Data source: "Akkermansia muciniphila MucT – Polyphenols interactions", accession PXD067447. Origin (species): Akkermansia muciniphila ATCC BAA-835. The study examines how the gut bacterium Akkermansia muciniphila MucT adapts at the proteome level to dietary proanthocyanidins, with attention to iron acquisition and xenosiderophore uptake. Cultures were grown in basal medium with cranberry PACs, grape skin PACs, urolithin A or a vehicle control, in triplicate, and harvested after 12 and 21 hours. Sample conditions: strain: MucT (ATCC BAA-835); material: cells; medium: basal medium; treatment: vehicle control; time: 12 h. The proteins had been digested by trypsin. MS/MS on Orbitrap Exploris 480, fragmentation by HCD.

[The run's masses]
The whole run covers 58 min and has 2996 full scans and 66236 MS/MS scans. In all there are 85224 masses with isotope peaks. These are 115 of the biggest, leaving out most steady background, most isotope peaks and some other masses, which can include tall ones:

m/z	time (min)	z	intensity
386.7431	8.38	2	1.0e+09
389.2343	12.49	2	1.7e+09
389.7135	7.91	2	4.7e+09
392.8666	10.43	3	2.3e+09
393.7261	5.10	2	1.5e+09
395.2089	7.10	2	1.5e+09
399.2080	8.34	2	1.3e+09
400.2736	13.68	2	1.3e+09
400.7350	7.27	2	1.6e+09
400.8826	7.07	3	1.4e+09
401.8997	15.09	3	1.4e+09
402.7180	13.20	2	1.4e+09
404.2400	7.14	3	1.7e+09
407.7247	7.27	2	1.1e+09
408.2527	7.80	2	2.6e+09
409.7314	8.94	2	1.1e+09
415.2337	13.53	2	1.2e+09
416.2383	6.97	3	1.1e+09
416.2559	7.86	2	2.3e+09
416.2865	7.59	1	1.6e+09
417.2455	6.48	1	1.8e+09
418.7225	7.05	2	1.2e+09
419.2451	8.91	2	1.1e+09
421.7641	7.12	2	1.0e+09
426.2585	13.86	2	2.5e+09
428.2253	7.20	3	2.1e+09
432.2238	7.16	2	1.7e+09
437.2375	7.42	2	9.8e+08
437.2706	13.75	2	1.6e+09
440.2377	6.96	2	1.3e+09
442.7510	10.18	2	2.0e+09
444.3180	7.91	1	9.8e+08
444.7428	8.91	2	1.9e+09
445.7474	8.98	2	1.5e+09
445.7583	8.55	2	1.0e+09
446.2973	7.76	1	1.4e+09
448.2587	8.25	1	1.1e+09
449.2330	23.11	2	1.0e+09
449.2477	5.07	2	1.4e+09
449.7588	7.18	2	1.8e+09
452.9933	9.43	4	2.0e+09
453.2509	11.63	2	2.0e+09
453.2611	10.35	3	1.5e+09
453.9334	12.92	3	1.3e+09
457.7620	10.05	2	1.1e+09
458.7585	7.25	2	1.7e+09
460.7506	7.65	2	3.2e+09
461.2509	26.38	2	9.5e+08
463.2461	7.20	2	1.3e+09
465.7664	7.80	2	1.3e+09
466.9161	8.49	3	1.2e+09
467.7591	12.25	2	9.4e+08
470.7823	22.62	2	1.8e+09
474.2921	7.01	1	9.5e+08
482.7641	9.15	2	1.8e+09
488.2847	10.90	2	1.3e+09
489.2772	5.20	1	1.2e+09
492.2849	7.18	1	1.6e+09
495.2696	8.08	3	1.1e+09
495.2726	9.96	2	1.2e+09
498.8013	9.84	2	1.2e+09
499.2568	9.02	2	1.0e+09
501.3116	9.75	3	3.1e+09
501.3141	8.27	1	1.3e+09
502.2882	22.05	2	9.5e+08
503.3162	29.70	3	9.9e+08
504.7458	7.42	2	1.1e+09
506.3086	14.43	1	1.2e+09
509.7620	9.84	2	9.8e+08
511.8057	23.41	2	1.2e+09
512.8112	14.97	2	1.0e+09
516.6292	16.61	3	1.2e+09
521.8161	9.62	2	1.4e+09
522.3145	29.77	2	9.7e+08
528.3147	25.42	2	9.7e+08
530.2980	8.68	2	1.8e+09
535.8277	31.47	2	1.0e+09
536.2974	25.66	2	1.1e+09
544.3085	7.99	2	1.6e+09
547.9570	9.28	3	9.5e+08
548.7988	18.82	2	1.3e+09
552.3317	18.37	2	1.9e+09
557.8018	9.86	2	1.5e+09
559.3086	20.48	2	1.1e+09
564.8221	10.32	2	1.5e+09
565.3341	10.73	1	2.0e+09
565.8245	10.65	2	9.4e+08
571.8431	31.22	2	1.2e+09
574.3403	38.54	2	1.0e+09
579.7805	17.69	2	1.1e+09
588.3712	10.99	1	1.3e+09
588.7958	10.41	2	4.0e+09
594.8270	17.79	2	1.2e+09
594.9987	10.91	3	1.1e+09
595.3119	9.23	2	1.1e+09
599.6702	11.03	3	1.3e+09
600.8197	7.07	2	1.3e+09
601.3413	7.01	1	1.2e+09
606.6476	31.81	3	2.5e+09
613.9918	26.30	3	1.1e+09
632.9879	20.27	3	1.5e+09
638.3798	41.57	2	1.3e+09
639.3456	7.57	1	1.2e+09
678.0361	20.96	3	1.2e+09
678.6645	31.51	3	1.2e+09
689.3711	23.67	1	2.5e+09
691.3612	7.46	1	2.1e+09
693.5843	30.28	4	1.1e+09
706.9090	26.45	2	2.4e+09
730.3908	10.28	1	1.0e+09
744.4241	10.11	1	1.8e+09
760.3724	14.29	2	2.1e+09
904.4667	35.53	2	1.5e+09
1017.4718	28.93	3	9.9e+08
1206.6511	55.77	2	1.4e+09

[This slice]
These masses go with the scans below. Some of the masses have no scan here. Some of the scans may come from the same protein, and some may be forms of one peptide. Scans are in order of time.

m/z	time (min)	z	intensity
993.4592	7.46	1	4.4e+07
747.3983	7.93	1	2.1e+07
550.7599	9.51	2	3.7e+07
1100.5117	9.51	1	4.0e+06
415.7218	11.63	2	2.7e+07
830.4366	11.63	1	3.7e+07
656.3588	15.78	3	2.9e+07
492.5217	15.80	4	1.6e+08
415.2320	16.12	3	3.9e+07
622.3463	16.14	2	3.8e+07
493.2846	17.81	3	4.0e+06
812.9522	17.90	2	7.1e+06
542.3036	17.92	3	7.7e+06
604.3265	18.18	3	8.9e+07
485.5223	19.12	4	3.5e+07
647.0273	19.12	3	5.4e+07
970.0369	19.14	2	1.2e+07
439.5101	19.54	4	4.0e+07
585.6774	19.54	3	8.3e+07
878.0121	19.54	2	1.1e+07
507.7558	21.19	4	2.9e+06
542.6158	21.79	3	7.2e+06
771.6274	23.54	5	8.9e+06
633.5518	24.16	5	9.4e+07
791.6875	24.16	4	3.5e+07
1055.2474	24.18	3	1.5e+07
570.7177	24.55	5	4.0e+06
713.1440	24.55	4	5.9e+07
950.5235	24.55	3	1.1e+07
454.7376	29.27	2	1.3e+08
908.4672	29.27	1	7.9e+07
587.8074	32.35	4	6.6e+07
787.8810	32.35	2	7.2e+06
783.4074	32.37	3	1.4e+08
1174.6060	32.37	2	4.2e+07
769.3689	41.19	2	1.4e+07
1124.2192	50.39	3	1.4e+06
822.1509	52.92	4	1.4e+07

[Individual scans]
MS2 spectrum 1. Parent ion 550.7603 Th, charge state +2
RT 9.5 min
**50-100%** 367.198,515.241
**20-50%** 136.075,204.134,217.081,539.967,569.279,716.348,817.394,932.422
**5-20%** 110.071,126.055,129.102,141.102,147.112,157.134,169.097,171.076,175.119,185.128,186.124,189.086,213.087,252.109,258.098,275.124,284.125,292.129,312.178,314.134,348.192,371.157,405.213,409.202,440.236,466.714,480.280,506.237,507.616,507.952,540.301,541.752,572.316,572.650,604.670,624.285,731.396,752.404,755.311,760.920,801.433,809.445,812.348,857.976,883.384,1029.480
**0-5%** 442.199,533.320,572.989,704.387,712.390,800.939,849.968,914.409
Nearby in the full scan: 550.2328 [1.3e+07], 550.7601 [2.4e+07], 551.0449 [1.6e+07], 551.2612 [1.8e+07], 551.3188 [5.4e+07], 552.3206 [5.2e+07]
Fragment matches: y1 at 175.119 | y2 at 312.178 | y3 at 440.236 | y4 at 569.279 | y5 at 716.348 | y6 at 817.394 | y6^2+ at 409.202 | y7 at 932.422 | y7^2+ at 466.714 | y8 at 1029.480 | y8^2+ at 515.241 | b2 at 169.097 | b3 at 284.125 | y7-H2O at 914.409 | y8-H2O^2+ at 506.237 | a2 at 141.102 | p-H2O^2+ at 541.752 | int. PDT at 314.134 | immonium H at 110.071
Potential peptides: {"APDTFEQHR": "99%"}
Protein: Beta-hexosaminidase Amuc_2136 (Amuc_2136, B2UPR7)

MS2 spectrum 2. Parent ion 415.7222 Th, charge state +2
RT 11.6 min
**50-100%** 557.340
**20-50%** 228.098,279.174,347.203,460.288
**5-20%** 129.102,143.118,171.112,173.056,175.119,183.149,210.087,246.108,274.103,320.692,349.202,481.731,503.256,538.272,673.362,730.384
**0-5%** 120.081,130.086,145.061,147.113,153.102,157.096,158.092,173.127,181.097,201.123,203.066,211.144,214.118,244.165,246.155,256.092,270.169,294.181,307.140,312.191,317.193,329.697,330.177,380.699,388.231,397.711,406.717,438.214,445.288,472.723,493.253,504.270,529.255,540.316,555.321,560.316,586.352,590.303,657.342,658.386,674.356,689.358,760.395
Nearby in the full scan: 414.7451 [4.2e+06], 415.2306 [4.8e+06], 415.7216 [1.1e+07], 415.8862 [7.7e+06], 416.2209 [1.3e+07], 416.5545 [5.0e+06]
Fragment matches: y1 at 175.119 | y2 at 246.155 | y3 at 347.203 | y4 at 460.288 | y5 at 557.340 | y5^2+ at 279.174 | y6 at 658.386 | y6^2+ at 329.697 | b2 at 173.056 | b3 at 274.103 | y1-NH3 at 158.092 | y3-NH3 at 330.177 | y5-NH3 at 540.316 | y5-H2O^2+ at 270.169 | y6-H2O^2+ at 320.692 | y7-H2O^2+ at 349.202 | b3-H2O at 256.092 | a2 at 145.061 | a3 at 246.108 | p-H2O^2+ at 406.717 | int. PL-CO at 183.149 | int. PL at 211.144 | int. TPL-H2O at 294.181 | int. TPL at 312.191
Potential peptides: {"DGTPLTAR": "99%"}
Protein: Beta-hexosaminidase Amuc_2136 (Amuc_2136, B2UPR7)

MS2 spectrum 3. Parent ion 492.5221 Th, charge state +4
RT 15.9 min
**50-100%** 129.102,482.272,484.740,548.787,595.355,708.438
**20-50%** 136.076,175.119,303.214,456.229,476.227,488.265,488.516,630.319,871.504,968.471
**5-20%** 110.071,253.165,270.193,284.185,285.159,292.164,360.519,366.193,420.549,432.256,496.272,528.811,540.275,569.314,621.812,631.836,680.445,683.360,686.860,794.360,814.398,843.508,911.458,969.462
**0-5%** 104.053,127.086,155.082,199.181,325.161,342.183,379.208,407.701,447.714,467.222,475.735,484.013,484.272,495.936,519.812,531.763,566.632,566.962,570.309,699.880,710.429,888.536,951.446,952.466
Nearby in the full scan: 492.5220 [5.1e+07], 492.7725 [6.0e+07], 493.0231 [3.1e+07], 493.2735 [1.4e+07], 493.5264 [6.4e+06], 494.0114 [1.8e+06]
Fragment matches: y1 at 175.119 | y2 at 303.214 | y3 at 432.256 | y4 at 569.314 | y4^2+ at 285.159 | y5 at 683.360 | y5^2+ at 342.183 | y6 at 814.398 | y6^2+ at 407.701 | y7 at 911.458 | y7^2+ at 456.229 | y8 at 968.471 | y8^2+ at 484.740 | y9^2+ at 548.787 | y9^3+ at 366.193 | y10^2+ at 630.319 | y10^3+ at 420.549 | y11^2+ at 686.860 | y12^3+ at 495.936 | y14^3+ at 566.632 | b2 at 270.193 | b4 at 482.272 | b5 at 595.355 | b6 at 708.438 | b7 at 871.504 | b9^2+ at 528.811 | b12^2+ at 699.880 | y7-NH3^2+ at 447.714 | y8-NH3 at 951.446 | y8-H2O^2+ at 475.735 | y8-NH3^2+ at 476.227 | y9-NH3^2+ at 540.275 | y10-NH3^2+ at 621.812 | b2-NH3 at 253.165 | b2-NH3^2+ at 127.086 | b9-H2O^2+ at 519.812 | a6 at 680.445 | a7 at 843.508 | p-NH3^4+ at 488.265 | int. GP at 155.082 | int. YK at 292.164 | immonium M at 104.053 | immonium H at 110.071 | immonium Y at 136.076 | p-NH3^4+ iso1 at 488.516 | y12^3+ iso1 at 496.272 | y14^3+ iso1 at 566.962
Potential peptides: {"LRPDLIYKGPMNHEKR": "99%"}
Protein: Beta-hexosaminidase Amuc_2136 (Amuc_2136, B2UPR7)

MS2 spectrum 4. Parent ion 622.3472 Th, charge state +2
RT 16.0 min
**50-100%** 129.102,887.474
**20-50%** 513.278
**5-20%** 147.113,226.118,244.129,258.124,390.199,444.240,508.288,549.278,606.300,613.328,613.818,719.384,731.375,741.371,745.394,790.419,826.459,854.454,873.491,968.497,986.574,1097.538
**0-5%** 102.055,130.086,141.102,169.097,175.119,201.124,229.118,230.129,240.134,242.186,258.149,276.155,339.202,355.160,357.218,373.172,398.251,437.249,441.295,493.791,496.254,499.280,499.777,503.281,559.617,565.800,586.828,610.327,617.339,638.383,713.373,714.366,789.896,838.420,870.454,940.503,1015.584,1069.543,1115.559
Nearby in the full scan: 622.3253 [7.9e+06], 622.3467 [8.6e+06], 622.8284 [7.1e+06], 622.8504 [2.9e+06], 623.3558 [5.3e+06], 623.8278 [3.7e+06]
Fragment matches: y1 at 175.119 | y4 at 549.278 | y5 at 606.300 | y6 at 719.384 | y7 at 790.419 | y8 at 887.474 | y8^2+ at 444.240 | y9^2+ at 508.288 | y10^2+ at 565.800 | b2 at 229.118 | b6 at 638.383 | y8-NH3 at 870.454 | y9-NH3^2+ at 499.777 | b3-H2O at 339.202 | a2 at 201.124
Potential peptides: {"LDKPALGPNYR": "99%"}
Protein: Beta-hexosaminidase Amuc_2136 (Amuc_2136, B2UPR7)
Further peaks fit a co-eluting peptide: RLQDPMLNEK, charge 2, m/z 622.33; its peaks: y1 at 147.113 | y2 at 276.155 | y3 at 390.199 | b3 at 398.251 | y4 at 503.281 | b4 at 513.278 | b5 at 610.327 | y6 at 731.375 | b6 at 741.371 | b7 at 854.454 | b8 at 968.497 | b9 at 1097.538

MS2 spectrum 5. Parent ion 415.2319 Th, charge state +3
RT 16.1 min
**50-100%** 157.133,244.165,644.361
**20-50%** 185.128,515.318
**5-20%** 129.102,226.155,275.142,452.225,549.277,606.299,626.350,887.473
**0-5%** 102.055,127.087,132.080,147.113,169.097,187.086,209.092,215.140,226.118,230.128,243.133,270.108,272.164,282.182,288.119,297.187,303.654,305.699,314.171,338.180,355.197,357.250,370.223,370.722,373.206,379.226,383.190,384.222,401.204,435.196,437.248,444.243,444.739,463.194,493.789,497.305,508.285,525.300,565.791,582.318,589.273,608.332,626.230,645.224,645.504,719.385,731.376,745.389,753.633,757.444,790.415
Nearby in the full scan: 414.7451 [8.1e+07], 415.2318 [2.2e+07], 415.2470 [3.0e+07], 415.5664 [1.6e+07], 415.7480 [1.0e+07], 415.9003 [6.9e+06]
Same neutral mass as scan 4, in a different charge state and at about the same time. Recurring here: scan 4's y4, y5, y6, y7, y8, y8^2+, y9^2+ and y10^2+.
Fragment matches: y2 at 338.180 | y3 at 452.225 | y4 at 549.277 | y4^2+ at 275.142 | y5 at 606.299 | y5^2+ at 303.654 | y6 at 719.385 | y7 at 790.415 | y8 at 887.473 | y8^2+ at 444.243 | y9^2+ at 508.285 | y10^2+ at 565.791 | b5 at 525.300 | y3-NH3 at 435.196 | y5-NH3 at 589.273 | b4-NH3 at 437.248 | a5 at 497.305
Potential peptides: {"LDKPALGPNYR": "90%"}
Protein: Beta-hexosaminidase Amuc_2136 (Amuc_2136, B2UPR7)
Further peaks fit a co-eluting peptide: AIETGLPK, charge 2, m/z 414.75; its peaks: y1 at 147.113 | b2 at 185.128 | y2 at 244.165 | b3 at 314.171 | y3 at 357.250 | y5 at 515.318 | y6 at 644.361 | y7 at 757.444

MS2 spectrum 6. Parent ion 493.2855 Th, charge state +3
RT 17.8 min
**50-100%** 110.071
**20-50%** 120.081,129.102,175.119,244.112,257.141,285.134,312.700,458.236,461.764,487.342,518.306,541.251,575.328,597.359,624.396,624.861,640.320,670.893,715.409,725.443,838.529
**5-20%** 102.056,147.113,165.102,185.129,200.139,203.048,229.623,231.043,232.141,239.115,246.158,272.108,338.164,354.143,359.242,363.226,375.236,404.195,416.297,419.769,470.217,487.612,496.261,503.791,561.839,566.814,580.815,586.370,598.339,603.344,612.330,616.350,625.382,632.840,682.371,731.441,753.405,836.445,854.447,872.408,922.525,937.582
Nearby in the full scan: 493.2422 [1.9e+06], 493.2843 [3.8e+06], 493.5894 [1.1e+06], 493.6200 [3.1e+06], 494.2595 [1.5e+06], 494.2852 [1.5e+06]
Fragment matches: y1 at 175.119 | y3 at 416.297 | y4 at 487.342 | y5 at 624.396 | y5^2+ at 312.700 | y6 at 725.443 | y6^2+ at 363.226 | y7 at 838.529 | y7^2+ at 419.769 | y8 at 937.582 | y10^2+ at 561.839 | y11^2+ at 597.359 | y12^2+ at 670.893 | b2 at 285.134 | b4 at 470.217 | b5 at 541.251 | b6 at 640.320 | b7 at 753.405 | b8 at 854.447 | b9^2+ at 496.261 | y3-NH3^2+ at 200.139 | b3-H2O at 338.164 | b8-H2O at 836.445 | a2 at 257.141 | a6 at 612.330 | p-NH3^3+ at 487.612 | int. AL at 185.129 | int. TH at 239.115 | int. FANA at 404.195 | immonium H at 110.071 | immonium F at 120.081
Potential peptides: {"HFANAVLTHALKR": "99%"}
Protein: Beta-hexosaminidase Amuc_2136 (Amuc_2136, B2UPR7)

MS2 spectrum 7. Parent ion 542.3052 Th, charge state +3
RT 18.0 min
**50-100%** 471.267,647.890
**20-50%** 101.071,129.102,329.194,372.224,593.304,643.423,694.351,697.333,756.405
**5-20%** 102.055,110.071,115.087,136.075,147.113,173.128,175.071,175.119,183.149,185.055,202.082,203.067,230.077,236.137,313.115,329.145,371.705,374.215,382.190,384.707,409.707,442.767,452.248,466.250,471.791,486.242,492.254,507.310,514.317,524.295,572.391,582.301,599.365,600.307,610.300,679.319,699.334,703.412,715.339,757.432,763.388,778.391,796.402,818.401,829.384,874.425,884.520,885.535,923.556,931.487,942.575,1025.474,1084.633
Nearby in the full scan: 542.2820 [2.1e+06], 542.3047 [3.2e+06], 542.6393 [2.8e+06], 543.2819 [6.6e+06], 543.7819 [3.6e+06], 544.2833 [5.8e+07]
Fragment matches: y1 at 147.113 | y3 at 372.224 | y8 at 884.520 | y8^2+ at 442.767 | y10 at 1084.633 | y11^2+ at 599.365 | y12^2+ at 647.890 | b2 at 203.067 | y1-H2O at 129.102 | y13-NH3^2+ at 703.412 | b2-H2O at 185.055 | b3-H2O at 313.115 | a2 at 175.071 | immonium Q at 101.071
Potential peptides: {"DSQPLTVKPSSLPQK": "99%"}
Protein: Beta-hexosaminidase Amuc_2136 (Amuc_2136, B2UPR7)
Further peaks fit a co-eluting peptide: IMHLDSVNDEPAQR, charge 3, m/z 542.26; its peaks: y1 at 175.119 | y3 at 374.215 | b3 at 382.190 | y4 at 471.267 | y5 at 600.307 | b5 at 610.300 | b6 at 697.333 | y6 at 715.339 | b7 at 796.402 | y7 at 829.384 | b9 at 1025.474

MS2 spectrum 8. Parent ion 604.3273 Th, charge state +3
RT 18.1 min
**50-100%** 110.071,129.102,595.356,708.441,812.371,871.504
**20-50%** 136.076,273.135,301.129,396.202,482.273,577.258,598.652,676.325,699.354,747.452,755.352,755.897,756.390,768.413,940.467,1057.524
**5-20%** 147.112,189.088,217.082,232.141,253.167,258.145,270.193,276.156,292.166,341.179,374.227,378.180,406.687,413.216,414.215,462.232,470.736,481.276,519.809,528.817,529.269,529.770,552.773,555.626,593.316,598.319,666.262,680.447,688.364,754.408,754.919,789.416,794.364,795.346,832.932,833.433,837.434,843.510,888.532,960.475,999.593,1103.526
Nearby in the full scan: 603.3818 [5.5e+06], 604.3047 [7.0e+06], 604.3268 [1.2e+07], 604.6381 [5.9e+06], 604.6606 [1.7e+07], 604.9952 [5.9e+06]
Compared with scan 3, this peptide measures about 156.10 Da lighter. Shared peaks include scan 3's b2, b4, b5, b6, b7 and b9^2+. Shifted by that mass, divided by the ion's charge: that scan's y2 to 147.112 (y1 here), y3 to 276.156 (y2 here), y4 to 413.216 (y3 here), y7 to 755.352 (y6 here), y7^2+ to 378.180 (y6^2+ here).
Fragment matches: y1 at 147.112 | y2 at 276.156 | y3 at 413.216 | y6 at 755.352 | y6^2+ at 378.180 | y7 at 812.371 | y7^2+ at 406.687 | y8 at 940.467 | y8^2+ at 470.736 | y9 at 1103.526 | b2 at 270.193 | b4 at 482.273 | b5 at 595.356 | b6 at 708.441 | b7 at 871.504 | b8 at 999.593 | b9^2+ at 528.817 | b13^2+ at 768.413 | b14^2+ at 832.932 | y1-H2O at 129.102 | y2-H2O at 258.145 | y7-H2O at 794.364 | y7-NH3 at 795.346 | b2-NH3 at 253.167 | b9-H2O^2+ at 519.809 | a6 at 680.447 | a7 at 843.510 | p-H2O^3+ at 598.319 | p-NH3^3+ at 598.652 | int. YK at 292.166 | immonium H at 110.071 | immonium Y at 136.076 | b14^2+ iso1 at 833.433
Potential peptides: {"LRPDLIYKGPMNHEK": "99%"}
Protein: Beta-hexosaminidase Amuc_2136 (Amuc_2136, B2UPR7)
Further peaks fit a co-eluting peptide: HYLPDKPGNIVDTEGR, charge 3, m/z 604.31; its peaks: y2 at 232.141 | b2 at 301.129 | b3 at 414.215 | y4 at 462.232 | y5 at 577.258 | y6 at 676.325 | y7 at 789.416 | y9 at 960.475 | y10 at 1057.524

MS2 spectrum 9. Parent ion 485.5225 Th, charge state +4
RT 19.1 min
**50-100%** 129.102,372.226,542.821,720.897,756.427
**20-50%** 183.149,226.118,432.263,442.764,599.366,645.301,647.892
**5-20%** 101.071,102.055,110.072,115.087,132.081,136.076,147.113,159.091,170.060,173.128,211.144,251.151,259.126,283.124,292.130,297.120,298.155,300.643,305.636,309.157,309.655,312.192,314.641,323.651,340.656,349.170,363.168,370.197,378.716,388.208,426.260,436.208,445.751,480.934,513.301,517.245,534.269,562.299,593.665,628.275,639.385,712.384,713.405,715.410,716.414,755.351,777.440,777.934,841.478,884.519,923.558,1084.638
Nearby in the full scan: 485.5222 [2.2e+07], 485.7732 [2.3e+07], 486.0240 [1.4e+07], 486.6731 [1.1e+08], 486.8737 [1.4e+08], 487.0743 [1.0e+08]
Relative to scan 7, this peptide measures about 314.17 Da heavier. Recurring here: scan 7's y1, y3, y8, y8^2+, y10, y11^2+ and y12^2+. Moved by the same mass: that scan's b2 to 517.245 (b4 here).
Fragment matches: y1 at 147.113 | y3 at 372.226 | y7 at 756.427 | y7^2+ at 378.716 | y8 at 884.519 | y8^2+ at 442.764 | y10 at 1084.638 | y10^2+ at 542.821 | y11^2+ at 599.366 | y12^2+ at 647.892 | y12^3+ at 432.263 | b4 at 517.245 | b4^2+ at 259.126 | b5 at 645.301 | y1-H2O at 129.102 | y12-NH3^2+ at 639.385 | b2-NH3 at 298.155 | b5-NH3 at 628.275 | b5-NH3^2+ at 314.641 | b6-NH3^2+ at 363.168 | int. PL-CO at 183.149 | int. PL at 211.144 | int. QP at 226.118 | int. PLT at 312.192 | immonium Q at 101.071 | immonium W at 159.091
Potential peptides: {"WKDSQPLTVKPSSLPQK": "99%"}
Protein: Beta-hexosaminidase Amuc_2136 (Amuc_2136, B2UPR7)

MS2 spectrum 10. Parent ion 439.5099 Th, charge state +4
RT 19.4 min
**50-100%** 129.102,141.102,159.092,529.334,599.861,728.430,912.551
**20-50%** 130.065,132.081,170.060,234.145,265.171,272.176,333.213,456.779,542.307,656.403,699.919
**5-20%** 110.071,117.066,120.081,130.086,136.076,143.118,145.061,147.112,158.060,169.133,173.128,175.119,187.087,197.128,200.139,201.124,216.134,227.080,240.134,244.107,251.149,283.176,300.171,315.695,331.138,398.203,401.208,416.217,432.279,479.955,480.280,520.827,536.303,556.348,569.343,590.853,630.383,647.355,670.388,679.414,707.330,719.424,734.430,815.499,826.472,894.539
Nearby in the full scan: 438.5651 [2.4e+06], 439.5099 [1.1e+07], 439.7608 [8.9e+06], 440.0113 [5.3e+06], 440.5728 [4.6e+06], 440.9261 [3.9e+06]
Fragment matches: y1 at 147.112 | y2 at 234.145 | y3 at 333.213 | y4 at 432.279 | y5 at 529.334 | y5^2+ at 265.171 | y6 at 630.383 | y6^2+ at 315.695 | y8 at 815.499 | y9 at 912.551 | y9^2+ at 456.779 | y10^2+ at 520.827 | y11^2+ at 556.348 | y12^2+ at 599.861 | y13^2+ at 656.403 | y14^2+ at 699.919 | y15^2+ at 728.430 | b2 at 300.171 | y1-H2O at 129.102 | y1-NH3 at 130.086 | y2-H2O at 216.134 | y9-H2O at 894.539 | y12-H2O^2+ at 590.853 | y15-H2O^2+ at 719.424 | a2 at 272.176 | int. GS-CO at 117.066 | int. GS at 145.061 | int. PV-CO at 169.133 | int. SL-CO at 173.128 | int. PV at 197.128 | int. AK at 200.139 | int. SL at 201.124 | int. WG at 244.107 | int. KPG at 283.176 | int. WGS at 331.138 | immonium W at 159.092
Potential peptides: {"IWGSLSAKPGKTPVVSK": "99%"}
Protein: Beta-hexosaminidase Amuc_2136 (Amuc_2136, B2UPR7)

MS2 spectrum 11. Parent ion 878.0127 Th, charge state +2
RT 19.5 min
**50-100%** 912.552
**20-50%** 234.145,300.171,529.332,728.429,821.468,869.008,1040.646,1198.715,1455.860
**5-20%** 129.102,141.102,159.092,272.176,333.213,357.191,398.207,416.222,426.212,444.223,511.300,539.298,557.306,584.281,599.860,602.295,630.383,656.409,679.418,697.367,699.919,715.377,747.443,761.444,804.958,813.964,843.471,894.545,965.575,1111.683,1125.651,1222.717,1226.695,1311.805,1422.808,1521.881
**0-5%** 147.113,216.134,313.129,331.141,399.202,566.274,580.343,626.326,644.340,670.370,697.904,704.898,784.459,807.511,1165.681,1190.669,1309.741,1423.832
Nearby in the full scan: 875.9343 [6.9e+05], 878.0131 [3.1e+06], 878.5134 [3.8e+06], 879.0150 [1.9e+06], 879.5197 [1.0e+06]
The same neutral mass as scan 10, at another charge and at about the same time. Shared peaks include scan 10's y3, y5, y6, y9, y12^2+, y13^2+, y14^2+ and y15^2+.
Fragment matches: y1 at 147.113 | y2 at 234.145 | y3 at 333.213 | y5 at 529.332 | y6 at 630.383 | y9 at 912.552 | y10 at 1040.646 | y11 at 1111.683 | y12 at 1198.715 | y12^2+ at 599.860 | y13 at 1311.805 | y13^2+ at 656.409 | y14^2+ at 699.919 | y15 at 1455.860 | y15^2+ at 728.429 | y16^2+ at 821.468 | b2 at 300.171 | b3 at 357.191 | b4 at 444.223 | b5 at 557.306 | b6 at 644.340 | b7 at 715.377 | b8 at 843.471 | b11 at 1125.651 | b12 at 1226.695 | b14 at 1422.808 | b15 at 1521.881 | b15^2+ at 761.444 | b16^2+ at 804.958 | y1-H2O at 129.102 | y2-H2O at 216.134 | y9-H2O at 894.545 | b4-H2O at 426.212 | b5-H2O at 539.298 | b6-H2O at 626.326 | b7-H2O at 697.367 | a2 at 272.176 | p-H2O^2+ at 869.008 | int. WGS-H2O at 313.129 | int. WGS at 331.141 | int. PGKTPV at 580.343 | immonium W at 159.092
Potential peptides: {"IWGSLSAKPGKTPVVSK": "99%"}
Protein: Beta-hexosaminidase Amuc_2136 (Amuc_2136, B2UPR7)

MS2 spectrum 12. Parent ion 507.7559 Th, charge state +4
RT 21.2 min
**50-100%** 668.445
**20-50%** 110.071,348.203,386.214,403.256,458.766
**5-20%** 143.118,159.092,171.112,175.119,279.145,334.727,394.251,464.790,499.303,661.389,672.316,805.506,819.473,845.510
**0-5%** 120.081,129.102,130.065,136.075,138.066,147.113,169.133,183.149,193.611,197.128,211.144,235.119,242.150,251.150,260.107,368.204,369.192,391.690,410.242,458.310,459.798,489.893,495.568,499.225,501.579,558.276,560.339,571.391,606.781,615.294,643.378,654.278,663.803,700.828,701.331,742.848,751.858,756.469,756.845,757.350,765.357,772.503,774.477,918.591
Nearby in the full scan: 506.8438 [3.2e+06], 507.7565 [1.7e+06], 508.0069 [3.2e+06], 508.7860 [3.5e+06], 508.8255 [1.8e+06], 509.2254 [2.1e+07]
Fragment matches: y1 at 175.119 | y3 at 386.214 | y3^2+ at 193.611 | y4 at 499.303 | b5 at 654.278 | b6^2+ at 391.690 | b9^2+ at 558.276 | b10^2+ at 615.294 | b11^2+ at 672.316 | b12^2+ at 765.357 | y3-H2O at 368.204 | y3-NH3 at 369.192 | b10-NH3^2+ at 606.781 | b11-NH3^2+ at 663.803 | b12-NH3^2+ at 756.845 | immonium H at 110.071 | immonium Y at 136.075 | immonium W at 159.092 | b12-NH3^2+ iso1 at 757.350
Potential peptides: {"MDRNHKGLYNNWIPNR": "99%"}
Protein: Beta-hexosaminidase Amuc_2136 (Amuc_2136, B2UPR7)

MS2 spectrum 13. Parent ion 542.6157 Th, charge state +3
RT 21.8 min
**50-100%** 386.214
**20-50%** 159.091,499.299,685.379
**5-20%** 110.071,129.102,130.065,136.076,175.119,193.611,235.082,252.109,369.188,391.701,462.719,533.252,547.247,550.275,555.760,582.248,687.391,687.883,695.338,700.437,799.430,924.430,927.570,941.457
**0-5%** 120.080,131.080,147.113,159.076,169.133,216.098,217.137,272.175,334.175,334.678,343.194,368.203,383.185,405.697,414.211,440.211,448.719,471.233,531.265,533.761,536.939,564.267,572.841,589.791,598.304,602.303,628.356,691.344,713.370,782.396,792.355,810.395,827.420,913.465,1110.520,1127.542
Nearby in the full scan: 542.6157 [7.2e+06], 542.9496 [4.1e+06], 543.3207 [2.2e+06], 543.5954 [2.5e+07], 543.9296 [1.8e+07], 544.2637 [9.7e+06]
Compared with scan 12, this peptide measures about 402.17 Da lighter. Recurring here: scan 12's y1, y3, y3^2+ and y4. Shifted by that mass, divided by the ion's charge: that scan's b5 to 252.109 (b2 here), b10^2+ to 414.211 (b7^2+ here), b11^2+ to 471.233 (b8^2+ here), b12^2+ to 564.267 (b9^2+ here).
Fragment matches: y1 at 175.119 | y3 at 386.214 | y3^2+ at 193.611 | y4 at 499.299 | y5 at 685.379 | y5^2+ at 343.194 | y6 at 799.430 | y7 at 913.465 | b2 at 252.109 | b6 at 713.370 | b7 at 827.420 | b7^2+ at 414.211 | b8 at 941.457 | b8^2+ at 471.233 | b9 at 1127.542 | b9^2+ at 564.267 | y3-H2O at 368.203 | y3-NH3 at 369.188 | y5-NH3^2+ at 334.678 | y6-NH3 at 782.396 | y6-NH3^2+ at 391.701 | y7-NH3^2+ at 448.719 | b2-NH3 at 235.082 | b7-NH3 at 810.395 | b7-NH3^2+ at 405.697 | b8-NH3 at 924.430 | b8-NH3^2+ at 462.719 | b9-NH3 at 1110.520 | b9-NH3^2+ at 555.760 | p-NH3^3+ at 536.939 | int. GLY at 334.175 | immonium H at 110.071 | immonium Y at 136.076 | immonium W at 159.091
Potential peptides: {"NHKGLYNNWIPNR": "99%"}
Protein: Beta-hexosaminidase Amuc_2136 (Amuc_2136, B2UPR7)

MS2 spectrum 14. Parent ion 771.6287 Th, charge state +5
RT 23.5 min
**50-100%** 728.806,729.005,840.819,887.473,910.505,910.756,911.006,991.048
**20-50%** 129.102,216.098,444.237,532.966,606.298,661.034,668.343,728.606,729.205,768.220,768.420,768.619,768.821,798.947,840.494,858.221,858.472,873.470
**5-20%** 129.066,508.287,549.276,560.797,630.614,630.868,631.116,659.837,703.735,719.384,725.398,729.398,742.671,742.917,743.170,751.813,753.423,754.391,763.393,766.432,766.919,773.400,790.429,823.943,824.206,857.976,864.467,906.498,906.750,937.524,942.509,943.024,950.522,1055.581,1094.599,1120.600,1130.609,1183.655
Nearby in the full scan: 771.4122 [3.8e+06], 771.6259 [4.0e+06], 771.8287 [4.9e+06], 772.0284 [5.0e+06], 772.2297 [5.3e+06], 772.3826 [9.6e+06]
Against scan 4, this peptide measures about 2610.43 Da heavier. Recurring here: scan 4's y4, y5, y6, y7, y8, y8^2+ and y9^2+.
Fragment matches: y4 at 549.276 | y5 at 606.298 | y6 at 719.384 | y7 at 790.429 | y8 at 887.473 | y8^2+ at 444.237 | y9^2+ at 508.287 | y10 at 1130.609 | y14^2+ at 798.947 | y14^3+ at 532.966 | y17^2+ at 942.509 | y18^2+ at 991.048 | y18^3+ at 661.034 | y19^3+ at 703.735 | y23^3+ at 840.494 | y26^3+ at 950.522 | y32^5+ at 728.606 | b2 at 216.098 | b9 at 1120.600 | b9^2+ at 560.797 | b11^2+ at 668.343 | b13^2+ at 773.400 | b14^2+ at 823.943 | b15^2+ at 873.470 | b16^2+ at 937.524 | b20^3+ at 753.423 | b11-NH3^2+ at 659.837 | b15-H2O^2+ at 864.467 | p-NH3^5+ at 768.220 | y32^5+ iso1 at 728.806 | y32^5+ iso2 at 729.005 | y32^5+ iso3 at 729.205 | p-NH3^5+ iso1 at 768.420 | p-NH3^5+ iso2 at 768.619 | p-NH3^5+ iso3 at 768.821
Potential peptides: {"TNPLHKWKDSQPLTVKPSSLPQKLDKPALGPNYR": "99%"}
Protein: Beta-hexosaminidase Amuc_2136 (Amuc_2136, B2UPR7)

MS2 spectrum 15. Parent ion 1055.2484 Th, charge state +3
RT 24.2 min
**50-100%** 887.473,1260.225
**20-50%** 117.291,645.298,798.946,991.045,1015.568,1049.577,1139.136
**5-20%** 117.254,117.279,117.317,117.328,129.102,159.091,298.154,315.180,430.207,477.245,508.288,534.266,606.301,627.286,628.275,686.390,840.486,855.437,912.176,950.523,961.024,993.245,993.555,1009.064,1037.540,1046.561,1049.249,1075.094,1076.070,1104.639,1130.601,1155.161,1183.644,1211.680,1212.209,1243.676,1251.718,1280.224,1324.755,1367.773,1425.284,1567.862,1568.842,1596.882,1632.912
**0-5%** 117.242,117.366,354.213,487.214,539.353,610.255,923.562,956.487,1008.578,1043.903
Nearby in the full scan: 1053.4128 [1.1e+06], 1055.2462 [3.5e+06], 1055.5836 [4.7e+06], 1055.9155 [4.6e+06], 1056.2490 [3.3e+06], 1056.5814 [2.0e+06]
Against scan 14, the neutral mass is about 690.38 Da lighter. The peaks in common include that scan's y5, y8, y9^2+, y10, y14^2+, y18^2+ and y26^3+. Moved by the same mass: scan 14's b9 to 430.207 (b3 here).
Fragment matches: y5 at 606.301 | y8 at 887.473 | y9 at 1015.568 | y9^2+ at 508.288 | y10 at 1130.601 | y11 at 1243.676 | y12^2+ at 686.390 | y14 at 1596.882 | y14^2+ at 798.946 | y18^2+ at 991.045 | y20^2+ at 1104.639 | y21^2+ at 1155.161 | y22^2+ at 1211.680 | y23^2+ at 1260.225 | y25^2+ at 1367.773 | y25^3+ at 912.176 | y26^2+ at 1425.284 | y26^3+ at 950.523 | b2 at 315.180 | b3 at 430.207 | b5 at 645.298 | b7 at 855.437 | b8 at 956.487 | b10 at 1183.644 | b14 at 1567.862 | b17^2+ at 961.024 | b19^2+ at 1075.094 | b20^2+ at 1139.136 | y23-NH3^2+ at 1251.718 | b2-NH3 at 298.154 | b5-H2O at 627.286 | b5-NH3 at 628.275 | b9-H2O at 1037.540 | b18-H2O^2+ at 1008.578 | b18-NH3^2+ at 1009.064 | p-H2O^3+ at 1049.249 | p-NH3^3+ at 1049.577 | int. PQK at 354.213 | int. PLTVK at 539.353 | immonium W at 159.091
Potential peptides: {"WKDSQPLTVKPSSLPQKLDKPALGPNYR": "99%"}
Protein: Beta-hexosaminidase Amuc_2136 (Amuc_2136, B2UPR7)

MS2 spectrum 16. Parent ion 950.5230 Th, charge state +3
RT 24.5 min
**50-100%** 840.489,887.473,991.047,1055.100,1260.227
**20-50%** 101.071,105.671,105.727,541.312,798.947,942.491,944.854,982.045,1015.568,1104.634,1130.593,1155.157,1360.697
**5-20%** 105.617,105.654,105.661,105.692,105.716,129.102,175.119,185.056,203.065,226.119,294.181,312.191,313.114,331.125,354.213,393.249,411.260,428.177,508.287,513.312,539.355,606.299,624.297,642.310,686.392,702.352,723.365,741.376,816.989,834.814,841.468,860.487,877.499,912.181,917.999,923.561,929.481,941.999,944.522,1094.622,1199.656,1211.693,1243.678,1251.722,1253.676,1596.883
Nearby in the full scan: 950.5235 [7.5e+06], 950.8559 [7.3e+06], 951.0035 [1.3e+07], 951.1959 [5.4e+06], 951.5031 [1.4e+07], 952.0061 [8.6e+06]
Relative to scan 15, the neutral mass is about 314.18 Da lighter. Recurring here: that scan's y14, y14^2+, y18^2+, y20^2+, y21^2+, y22^2+, y23^2+ and y25^3+. Shifted by that mass, divided by the ion's charge: that scan's b5 to 331.125 (b3 here), b8 to 642.310 (b6 here), b14 to 1253.676 (b12 here), b19^2+ to 917.999 (b17^2+ here), b20^2+ to 982.045 (b18^2+ here).
Fragment matches: y1 at 175.119 | y5 at 606.299 | y8 at 887.473 | y9 at 1015.568 | y9^2+ at 508.287 | y10 at 1130.593 | y11 at 1243.678 | y12^2+ at 686.392 | y14 at 1596.883 | y14^2+ at 798.947 | y18^2+ at 991.047 | y19^2+ at 1055.100 | y20^2+ at 1104.634 | y21^2+ at 1155.157 | y22^2+ at 1211.693 | y23^2+ at 1260.227 | y25^3+ at 912.181 | b2 at 203.065 | b3 at 331.125 | b4 at 428.177 | b6 at 642.310 | b7 at 741.376 | b12 at 1253.676 | b16^2+ at 860.487 | b17^2+ at 917.999 | b18^2+ at 982.045 | y6-NH3 at 702.352 | b2-H2O at 185.056 | b3-H2O at 313.114 | b6-H2O at 624.297 | b7-H2O at 723.365 | p-H2O^3+ at 944.522 | p-NH3^3+ at 944.854 | int. QP at 226.119 | int. PLT-H2O at 294.181 | int. PLT at 312.191 | int. PQK at 354.213 | int. PLTV at 411.260 | int. PLTVK at 539.355 | immonium Q at 101.071
Potential peptides: {"DSQPLTVKPSSLPQKLDKPALGPNYR": "99%"}
Protein: Beta-hexosaminidase Amuc_2136 (Amuc_2136, B2UPR7)
Further peaks fit a co-eluting peptide: VGRIDGQFVINPTNSQR, charge 2, m/z 951.00; its peaks: b5 at 541.312 | y8 at 929.481 | b11 at 1199.656 | y12 at 1360.697

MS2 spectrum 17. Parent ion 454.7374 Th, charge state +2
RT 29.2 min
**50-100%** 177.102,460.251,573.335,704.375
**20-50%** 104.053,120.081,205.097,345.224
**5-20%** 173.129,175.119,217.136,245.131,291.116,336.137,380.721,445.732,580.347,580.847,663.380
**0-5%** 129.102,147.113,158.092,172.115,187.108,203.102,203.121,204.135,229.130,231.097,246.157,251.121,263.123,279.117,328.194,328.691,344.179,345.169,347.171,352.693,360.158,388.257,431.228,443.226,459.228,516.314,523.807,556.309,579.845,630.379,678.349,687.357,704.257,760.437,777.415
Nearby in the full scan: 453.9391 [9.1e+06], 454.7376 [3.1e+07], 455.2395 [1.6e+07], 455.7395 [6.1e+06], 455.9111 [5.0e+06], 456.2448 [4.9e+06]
Fragment matches: y1 at 175.119 | y2 at 246.157 | y3 at 345.224 | y4 at 460.251 | y5 at 573.335 | y6 at 704.375 | y6^2+ at 352.693 | b2 at 205.097 | b3 at 336.137 | y1-NH3 at 158.092 | y2-NH3 at 229.130 | y4-NH3 at 443.226 | y5-NH3 at 556.309 | y6-NH3^2+ at 344.179 | a2 at 177.102 | p-H2O^2+ at 445.732 | int. ML-CO at 217.136 | int. ML at 245.131 | int. FM-CO at 251.121 | int. FM at 279.117 | int. MLD at 360.158 | int. MLDV at 459.228 | immonium M at 104.053 | immonium F at 120.081
Potential peptides: {"GFMLDVAR": "99%"}
Protein: Beta-hexosaminidase Amuc_2136 (Amuc_2136, B2UPR7)
Further peaks fit a co-eluting peptide: FPFQAIGK, charge 2, m/z 454.26; its peaks: y1 at 147.113 | y2 at 204.135 | y4 at 388.257 | y5 at 516.314 | y6 at 663.380 | y7 at 760.437

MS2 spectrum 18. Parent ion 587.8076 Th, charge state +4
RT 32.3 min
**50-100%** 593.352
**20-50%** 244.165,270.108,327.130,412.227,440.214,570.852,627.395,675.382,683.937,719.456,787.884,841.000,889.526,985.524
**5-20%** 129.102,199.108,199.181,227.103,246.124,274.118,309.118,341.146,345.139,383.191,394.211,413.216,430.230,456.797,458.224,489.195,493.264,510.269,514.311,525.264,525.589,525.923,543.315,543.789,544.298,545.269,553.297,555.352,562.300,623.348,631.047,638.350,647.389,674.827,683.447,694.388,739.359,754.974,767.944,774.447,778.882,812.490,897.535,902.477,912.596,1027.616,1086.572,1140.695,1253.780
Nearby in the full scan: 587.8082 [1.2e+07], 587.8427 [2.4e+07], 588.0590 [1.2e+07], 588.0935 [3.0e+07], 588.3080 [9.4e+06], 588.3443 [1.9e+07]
Fragment matches: y4 at 510.269 | y5 at 623.348 | y6 at 694.388 | y9 at 985.524 | y9^2+ at 493.264 | y10 at 1086.572 | y10^2+ at 543.789 | y12^2+ at 674.827 | y13^2+ at 739.359 | y14^2+ at 787.884 | y14^3+ at 525.589 | b5 at 562.300 | b6 at 675.382 | b7 at 774.447 | y14-H2O^2+ at 778.882 | b5-H2O at 544.298 | b5-NH3 at 545.269 | a6 at 647.389 | int. PEFD at 489.195 | y14^3+ iso1 at 525.923
Potential peptides: {"KYGVNIVPEFDTPGHALSFTR": "99%"}
Protein: Beta-hexosaminidase Amuc_2136 (Amuc_2136, B2UPR7)
Further peaks fit a co-eluting peptide: EGTGILPGDAALIIDTKKPTLPK, charge 4, m/z 587.84; its peaks: y2 at 244.165 | b4 at 345.139 | b5 at 458.224 | y5 at 555.352 | y6 at 683.447 | y9 at 1027.616 | y10 at 1140.695 | y11 at 1253.780

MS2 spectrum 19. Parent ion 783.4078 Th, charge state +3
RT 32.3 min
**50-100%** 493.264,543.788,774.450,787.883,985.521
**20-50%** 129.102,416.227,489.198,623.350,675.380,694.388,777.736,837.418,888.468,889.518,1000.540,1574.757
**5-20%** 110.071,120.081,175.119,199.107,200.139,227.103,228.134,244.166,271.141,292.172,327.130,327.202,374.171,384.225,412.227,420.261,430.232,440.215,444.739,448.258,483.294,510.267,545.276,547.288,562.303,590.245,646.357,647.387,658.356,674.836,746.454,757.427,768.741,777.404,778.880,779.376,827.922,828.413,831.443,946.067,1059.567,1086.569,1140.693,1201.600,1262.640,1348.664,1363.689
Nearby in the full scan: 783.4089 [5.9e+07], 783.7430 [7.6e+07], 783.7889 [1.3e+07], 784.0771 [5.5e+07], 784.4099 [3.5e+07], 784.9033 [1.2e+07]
Same neutral mass as scan 18, at another charge and at about the same time. Recurring here: that scan's y5, y6, y9, y9^2+, y10, y10^2+, y12^2+ and y14^2+.
Fragment matches: y1 at 175.119 | y4 at 510.267 | y5 at 623.350 | y6 at 694.388 | y7 at 831.443 | y7^2+ at 416.227 | y8 at 888.468 | y8^2+ at 444.739 | y9 at 985.521 | y9^2+ at 493.264 | y10 at 1086.569 | y10^2+ at 543.788 | y11 at 1201.600 | y12 at 1348.664 | y12^2+ at 674.836 | y14 at 1574.757 | y14^2+ at 787.883 | y15^2+ at 837.418 | b4 at 448.258 | b5 at 562.303 | b6 at 675.380 | b7 at 774.450 | b9 at 1000.540 | b11 at 1262.640 | b12 at 1363.689 | b15^2+ at 827.922 | y14-H2O^2+ at 778.880 | y14-NH3^2+ at 779.376 | y15-H2O^2+ at 828.413 | b5-NH3 at 545.276 | b6-NH3 at 658.356 | b7-NH3 at 757.427 | a4 at 420.261 | a6 at 647.387 | a7 at 746.454 | p-H2O^3+ at 777.404 | p-NH3^3+ at 777.736 | int. TP at 199.107 | int. NI-CO at 200.139 | int. PE at 227.103 | int. NI at 228.134 | int. GVN at 271.141 | int. VNI at 327.202 | int. PEF at 374.171 | int. GVNI at 384.225 | int. PEFD at 489.198 | int. PEFDT at 590.245 | immonium H at 110.071 | immonium F at 120.081
Potential peptides: {"KYGVNIVPEFDTPGHALSFTR": "99%"}
Protein: Beta-hexosaminidase Amuc_2136 (Amuc_2136, B2UPR7)

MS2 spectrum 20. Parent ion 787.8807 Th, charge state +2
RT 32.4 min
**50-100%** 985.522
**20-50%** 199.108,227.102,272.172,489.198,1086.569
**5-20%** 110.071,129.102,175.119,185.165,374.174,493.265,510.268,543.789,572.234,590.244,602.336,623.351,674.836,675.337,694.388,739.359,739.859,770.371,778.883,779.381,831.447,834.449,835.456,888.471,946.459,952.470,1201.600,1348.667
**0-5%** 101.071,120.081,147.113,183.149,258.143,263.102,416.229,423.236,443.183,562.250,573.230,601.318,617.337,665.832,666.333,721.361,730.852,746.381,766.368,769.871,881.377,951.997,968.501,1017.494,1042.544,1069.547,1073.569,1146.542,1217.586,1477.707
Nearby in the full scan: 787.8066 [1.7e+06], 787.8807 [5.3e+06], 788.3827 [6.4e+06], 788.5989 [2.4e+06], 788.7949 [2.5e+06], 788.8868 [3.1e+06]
Against scan 18, the neutral mass is about 773.45 Da lighter. The two peak together, so the shorter may have broken off the longer in the ion source. Recurring here: that scan's y5, y6, y9, y9^2+, y10, y10^2+, y12^2+ and y13^2+.
Fragment matches: y1 at 175.119 | y3 at 423.236 | y4 at 510.268 | y5 at 623.351 | y6 at 694.388 | y7 at 831.447 | y7^2+ at 416.229 | y8 at 888.471 | y9 at 985.522 | y9^2+ at 493.265 | y10 at 1086.569 | y10^2+ at 543.789 | y11 at 1201.600 | y12 at 1348.667 | y12^2+ at 674.836 | y13 at 1477.707 | y13^2+ at 739.359 | b2 at 227.102 | b3 at 374.174 | b4 at 489.198 | b5 at 590.244 | b8 at 881.377 | y9-NH3 at 968.501 | y10-NH3 at 1069.547 | y12-H2O^2+ at 665.832 | y13-NH3^2+ at 730.852 | b5-H2O at 572.234 | a2 at 199.108 | a5 at 562.250 | p-H2O^2+ at 778.883 | int. FD at 263.102 | immonium H at 110.071 | immonium F at 120.081 | y12-H2O^2+ iso1 at 666.333 | y12^2+ iso1 at 675.337 | y13^2+ iso1 at 739.859 | p-H2O^2+ iso1 at 779.381
Potential peptides: {"PEFDTPGHALSFTR": "99%"}
Protein: Beta-hexosaminidase Amuc_2136 (Amuc_2136, B2UPR7)

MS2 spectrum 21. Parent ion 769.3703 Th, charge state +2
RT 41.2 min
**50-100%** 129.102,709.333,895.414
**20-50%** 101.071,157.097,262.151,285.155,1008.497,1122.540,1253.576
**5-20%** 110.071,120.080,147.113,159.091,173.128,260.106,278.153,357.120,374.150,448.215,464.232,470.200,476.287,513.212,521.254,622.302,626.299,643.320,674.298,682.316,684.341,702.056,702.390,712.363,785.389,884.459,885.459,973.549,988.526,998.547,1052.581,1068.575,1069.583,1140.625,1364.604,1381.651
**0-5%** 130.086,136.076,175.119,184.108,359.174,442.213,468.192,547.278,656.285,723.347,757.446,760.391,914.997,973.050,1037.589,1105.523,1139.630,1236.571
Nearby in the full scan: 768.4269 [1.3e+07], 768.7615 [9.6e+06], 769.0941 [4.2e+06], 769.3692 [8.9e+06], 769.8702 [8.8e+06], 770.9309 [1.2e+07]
Fragment matches: y1 at 147.113 | y2 at 278.153 | y3 at 464.232 | y4 at 521.254 | y5 at 622.302 | y6 at 709.333 | y7 at 895.414 | y8 at 1008.497 | y9 at 1122.540 | y10 at 1253.576 | y11 at 1381.651 | b2 at 157.097 | b3 at 285.155 | b6 at 643.320 | y1-NH3 at 130.086 | y9-NH3 at 1105.523 | y11-NH3 at 1364.604 | y11-H2O^2+ at 682.316 | b5-NH3 at 513.212 | b6-NH3 at 626.299 | a2 at 129.102 | int. QM at 260.106 | int. VQM at 359.174 | int. QMN at 374.150 | immonium Q at 101.071 | immonium W at 159.091
Potential peptides: {"GVQMNLWSTGWMK": "99%"}
Protein: Beta-hexosaminidase Amuc_2136 (Amuc_2136, B2UPR7)
Further peaks fit a co-eluting peptide: SIKFMDSLKLAAIVTHVADSR, charge 3, m/z 768.09; its peaks: y1 at 175.119 | y2 at 262.151 | y4 at 448.215 | b4 at 476.287 | y6 at 684.341 | y7 at 785.389 | y8 at 884.459 | y10 at 1068.575

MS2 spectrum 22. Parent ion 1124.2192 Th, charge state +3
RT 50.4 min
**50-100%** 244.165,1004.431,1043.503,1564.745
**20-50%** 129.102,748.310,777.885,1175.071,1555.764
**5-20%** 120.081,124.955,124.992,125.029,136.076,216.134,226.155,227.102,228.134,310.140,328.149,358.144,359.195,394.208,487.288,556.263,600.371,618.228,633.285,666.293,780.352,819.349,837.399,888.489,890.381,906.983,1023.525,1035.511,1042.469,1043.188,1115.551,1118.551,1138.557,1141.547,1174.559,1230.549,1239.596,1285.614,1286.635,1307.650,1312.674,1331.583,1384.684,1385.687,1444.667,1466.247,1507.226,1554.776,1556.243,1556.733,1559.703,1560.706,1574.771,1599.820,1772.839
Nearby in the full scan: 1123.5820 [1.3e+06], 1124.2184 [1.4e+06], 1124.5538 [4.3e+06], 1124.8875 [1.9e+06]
Fragment matches: y2 at 244.165 | y3 at 359.195 | y4 at 487.288 | y5 at 600.371 | y8 at 1023.525 | y9 at 1138.557 | y10 at 1285.614 | y11 at 1384.684 | y13 at 1599.820 | y27^2+ at 1556.243 | b5 at 633.285 | b6 at 748.310 | b7 at 819.349 | b8 at 890.381 | b9 at 1004.431 | b11 at 1230.549 | b12 at 1331.583 | b12^2+ at 666.293 | b13 at 1444.667 | b14 at 1559.703 | b14^2+ at 780.352 | b19^2+ at 1043.503 | b21^2+ at 1174.559 | y1-H2O at 129.102 | y2-H2O at 226.155 | p-NH3^3+ at 1118.551 | int. SK at 216.134 | int. PE at 227.102 | int. PET-H2O at 310.140 | int. PET at 328.149 | int. PETID at 556.263 | immonium F at 120.081 | immonium Y at 136.076 | b21^2+ iso1 at 1175.071 | y11 iso1 at 1385.687 | y27^2+ iso1 at 1556.733 | b14 iso1 at 1560.706
Potential peptides: {"RCEMLDAANPETIDLVSKVFDEYMLKDPK": "99%"}
Protein: Beta-hexosaminidase Amuc_2136 (Amuc_2136, B2UPR7)

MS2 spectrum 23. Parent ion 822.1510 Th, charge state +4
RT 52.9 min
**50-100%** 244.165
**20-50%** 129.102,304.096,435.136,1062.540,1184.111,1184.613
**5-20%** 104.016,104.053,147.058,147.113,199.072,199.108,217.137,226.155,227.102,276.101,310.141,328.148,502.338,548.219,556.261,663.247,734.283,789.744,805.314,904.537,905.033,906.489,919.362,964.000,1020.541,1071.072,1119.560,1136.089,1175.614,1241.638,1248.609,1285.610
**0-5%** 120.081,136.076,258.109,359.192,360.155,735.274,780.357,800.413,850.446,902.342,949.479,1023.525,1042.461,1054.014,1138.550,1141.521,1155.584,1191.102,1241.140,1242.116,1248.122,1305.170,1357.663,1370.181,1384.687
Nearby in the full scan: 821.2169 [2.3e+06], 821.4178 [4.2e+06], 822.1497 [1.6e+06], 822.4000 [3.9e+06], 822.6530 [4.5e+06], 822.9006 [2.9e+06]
Compared with scan 22, the neutral mass is about 85.06 Da lighter. The peaks in common include that scan's y2, y3, y8, y9, y10 and y11. Shifted by that mass: scan 22's b5 to 548.219 (b4 here), b6 to 663.247 (b5 here), b7 to 734.283 (b6 here), b8 to 805.314 (b7 here), b9 to 919.362 (b8 here).
Fragment matches: y1 at 147.113 | y2 at 244.165 | y3 at 359.192 | y8 at 1023.525 | y9 at 1138.550 | y10 at 1285.610 | y11 at 1384.687 | y13^2+ at 800.413 | y15^2+ at 906.489 | y16^2+ at 964.000 | y17^2+ at 1020.541 | y18^2+ at 1071.072 | y20^2+ at 1184.111 | y20^3+ at 789.744 | y21^2+ at 1241.140 | b2 at 304.096 | b3 at 435.136 | b4 at 548.219 | b5 at 663.247 | b6 at 734.283 | b7 at 805.314 | b8 at 919.362 | y1-H2O at 129.102 | y2-H2O at 226.155 | y18-NH3^2+ at 1062.540 | y20-NH3^2+ at 1175.614 | b8-NH3 at 902.342 | a1 at 147.058 | a2 at 276.101 | int. PE-CO at 199.108 | int. PE at 227.102 | int. DAA at 258.109 | int. PET-H2O at 310.141 | int. PET at 328.148 | int. PETID at 556.261 | immonium M at 104.053 | immonium F at 120.081 | immonium Y at 136.076 | y20^2+ iso1 at 1184.613 | y21^2+ iso1 at 1241.638
Potential peptides: {"C[Propionamide]EMLDAANPETIDLVSKVFDEYMLKDPK": "75%", "anything else": "25%"}
Protein: Beta-hexosaminidase Amuc_2136 (Amuc_2136, B2UPR7), if the peptide is right

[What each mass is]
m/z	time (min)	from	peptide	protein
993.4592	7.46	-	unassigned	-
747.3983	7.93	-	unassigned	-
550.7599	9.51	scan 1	APDTFEQHR	Amuc_2136
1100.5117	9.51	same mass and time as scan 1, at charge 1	APDTFEQHR	Amuc_2136
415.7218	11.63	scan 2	DGTPLTAR	Amuc_2136
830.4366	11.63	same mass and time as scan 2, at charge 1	DGTPLTAR	Amuc_2136
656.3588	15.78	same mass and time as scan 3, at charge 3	LRPDLIYKGPMNHEKR	Amuc_2136
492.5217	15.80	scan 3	LRPDLIYKGPMNHEKR	Amuc_2136
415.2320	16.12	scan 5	LDKPALGPNYR	Amuc_2136
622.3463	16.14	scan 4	LDKPALGPNYR	Amuc_2136
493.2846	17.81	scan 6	HFANAVLTHALKR	Amuc_2136
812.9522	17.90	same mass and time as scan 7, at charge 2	DSQPLTVKPSSLPQK	Amuc_2136
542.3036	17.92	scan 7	DSQPLTVKPSSLPQK	Amuc_2136
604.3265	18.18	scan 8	LRPDLIYKGPMNHEK	Amuc_2136
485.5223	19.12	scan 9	WKDSQPLTVKPSSLPQK	Amuc_2136
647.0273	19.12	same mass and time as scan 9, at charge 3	WKDSQPLTVKPSSLPQK	Amuc_2136
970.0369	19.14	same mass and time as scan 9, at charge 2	WKDSQPLTVKPSSLPQK	Amuc_2136
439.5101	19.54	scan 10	IWGSLSAKPGKTPVVSK	Amuc_2136
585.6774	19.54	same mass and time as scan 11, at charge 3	IWGSLSAKPGKTPVVSK	Amuc_2136
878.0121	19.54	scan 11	IWGSLSAKPGKTPVVSK	Amuc_2136
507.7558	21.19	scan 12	MDRNHKGLYNNWIPNR	Amuc_2136
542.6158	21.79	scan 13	NHKGLYNNWIPNR	Amuc_2136
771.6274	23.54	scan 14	TNPLHKWKDSQPLTVKPSSLPQKLDKPALGPNYR	Amuc_2136
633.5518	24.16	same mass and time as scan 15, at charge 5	WKDSQPLTVKPSSLPQKLDKPALGPNYR	Amuc_2136
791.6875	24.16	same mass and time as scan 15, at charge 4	WKDSQPLTVKPSSLPQKLDKPALGPNYR	Amuc_2136
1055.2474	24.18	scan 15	WKDSQPLTVKPSSLPQKLDKPALGPNYR	Amuc_2136
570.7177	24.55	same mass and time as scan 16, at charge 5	DSQPLTVKPSSLPQKLDKPALGPNYR	Amuc_2136
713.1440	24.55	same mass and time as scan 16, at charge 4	DSQPLTVKPSSLPQKLDKPALGPNYR	Amuc_2136
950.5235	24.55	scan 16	DSQPLTVKPSSLPQKLDKPALGPNYR	Amuc_2136
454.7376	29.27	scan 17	GFMLDVAR	Amuc_2136
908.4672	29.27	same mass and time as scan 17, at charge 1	GFMLDVAR	Amuc_2136
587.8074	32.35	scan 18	KYGVNIVPEFDTPGHALSFTR	Amuc_2136
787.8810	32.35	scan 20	PEFDTPGHALSFTR	Amuc_2136
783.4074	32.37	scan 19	KYGVNIVPEFDTPGHALSFTR	Amuc_2136
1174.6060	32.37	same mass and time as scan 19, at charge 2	KYGVNIVPEFDTPGHALSFTR	Amuc_2136
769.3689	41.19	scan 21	GVQMNLWSTGWMK	Amuc_2136
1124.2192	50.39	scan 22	RCEMLDAANPETIDLVSKVFDEYMLKDPK	Amuc_2136
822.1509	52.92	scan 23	C[Propionamide]EMLDAANPETIDLVSKVFDEYMLKDPK (uncertain)	Amuc_2136, if the peptide is right

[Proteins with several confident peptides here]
- Scans 1, 2, 3, 4, 5, 6, 7, 8, 9, 10, 11, 12, 13, 14, 15, 16, 17, 18, 19, 20, 21 and 22: 19 peptides of Beta-hexosaminidase Amuc_2136 (Amuc_2136, B2UPR7). These scans cover residues 236-243, 305-312, 330-395, 423-435, 441-470, 500-515, 573-581 and 593-626 of its 756 residues. Scan 23 may belong here too.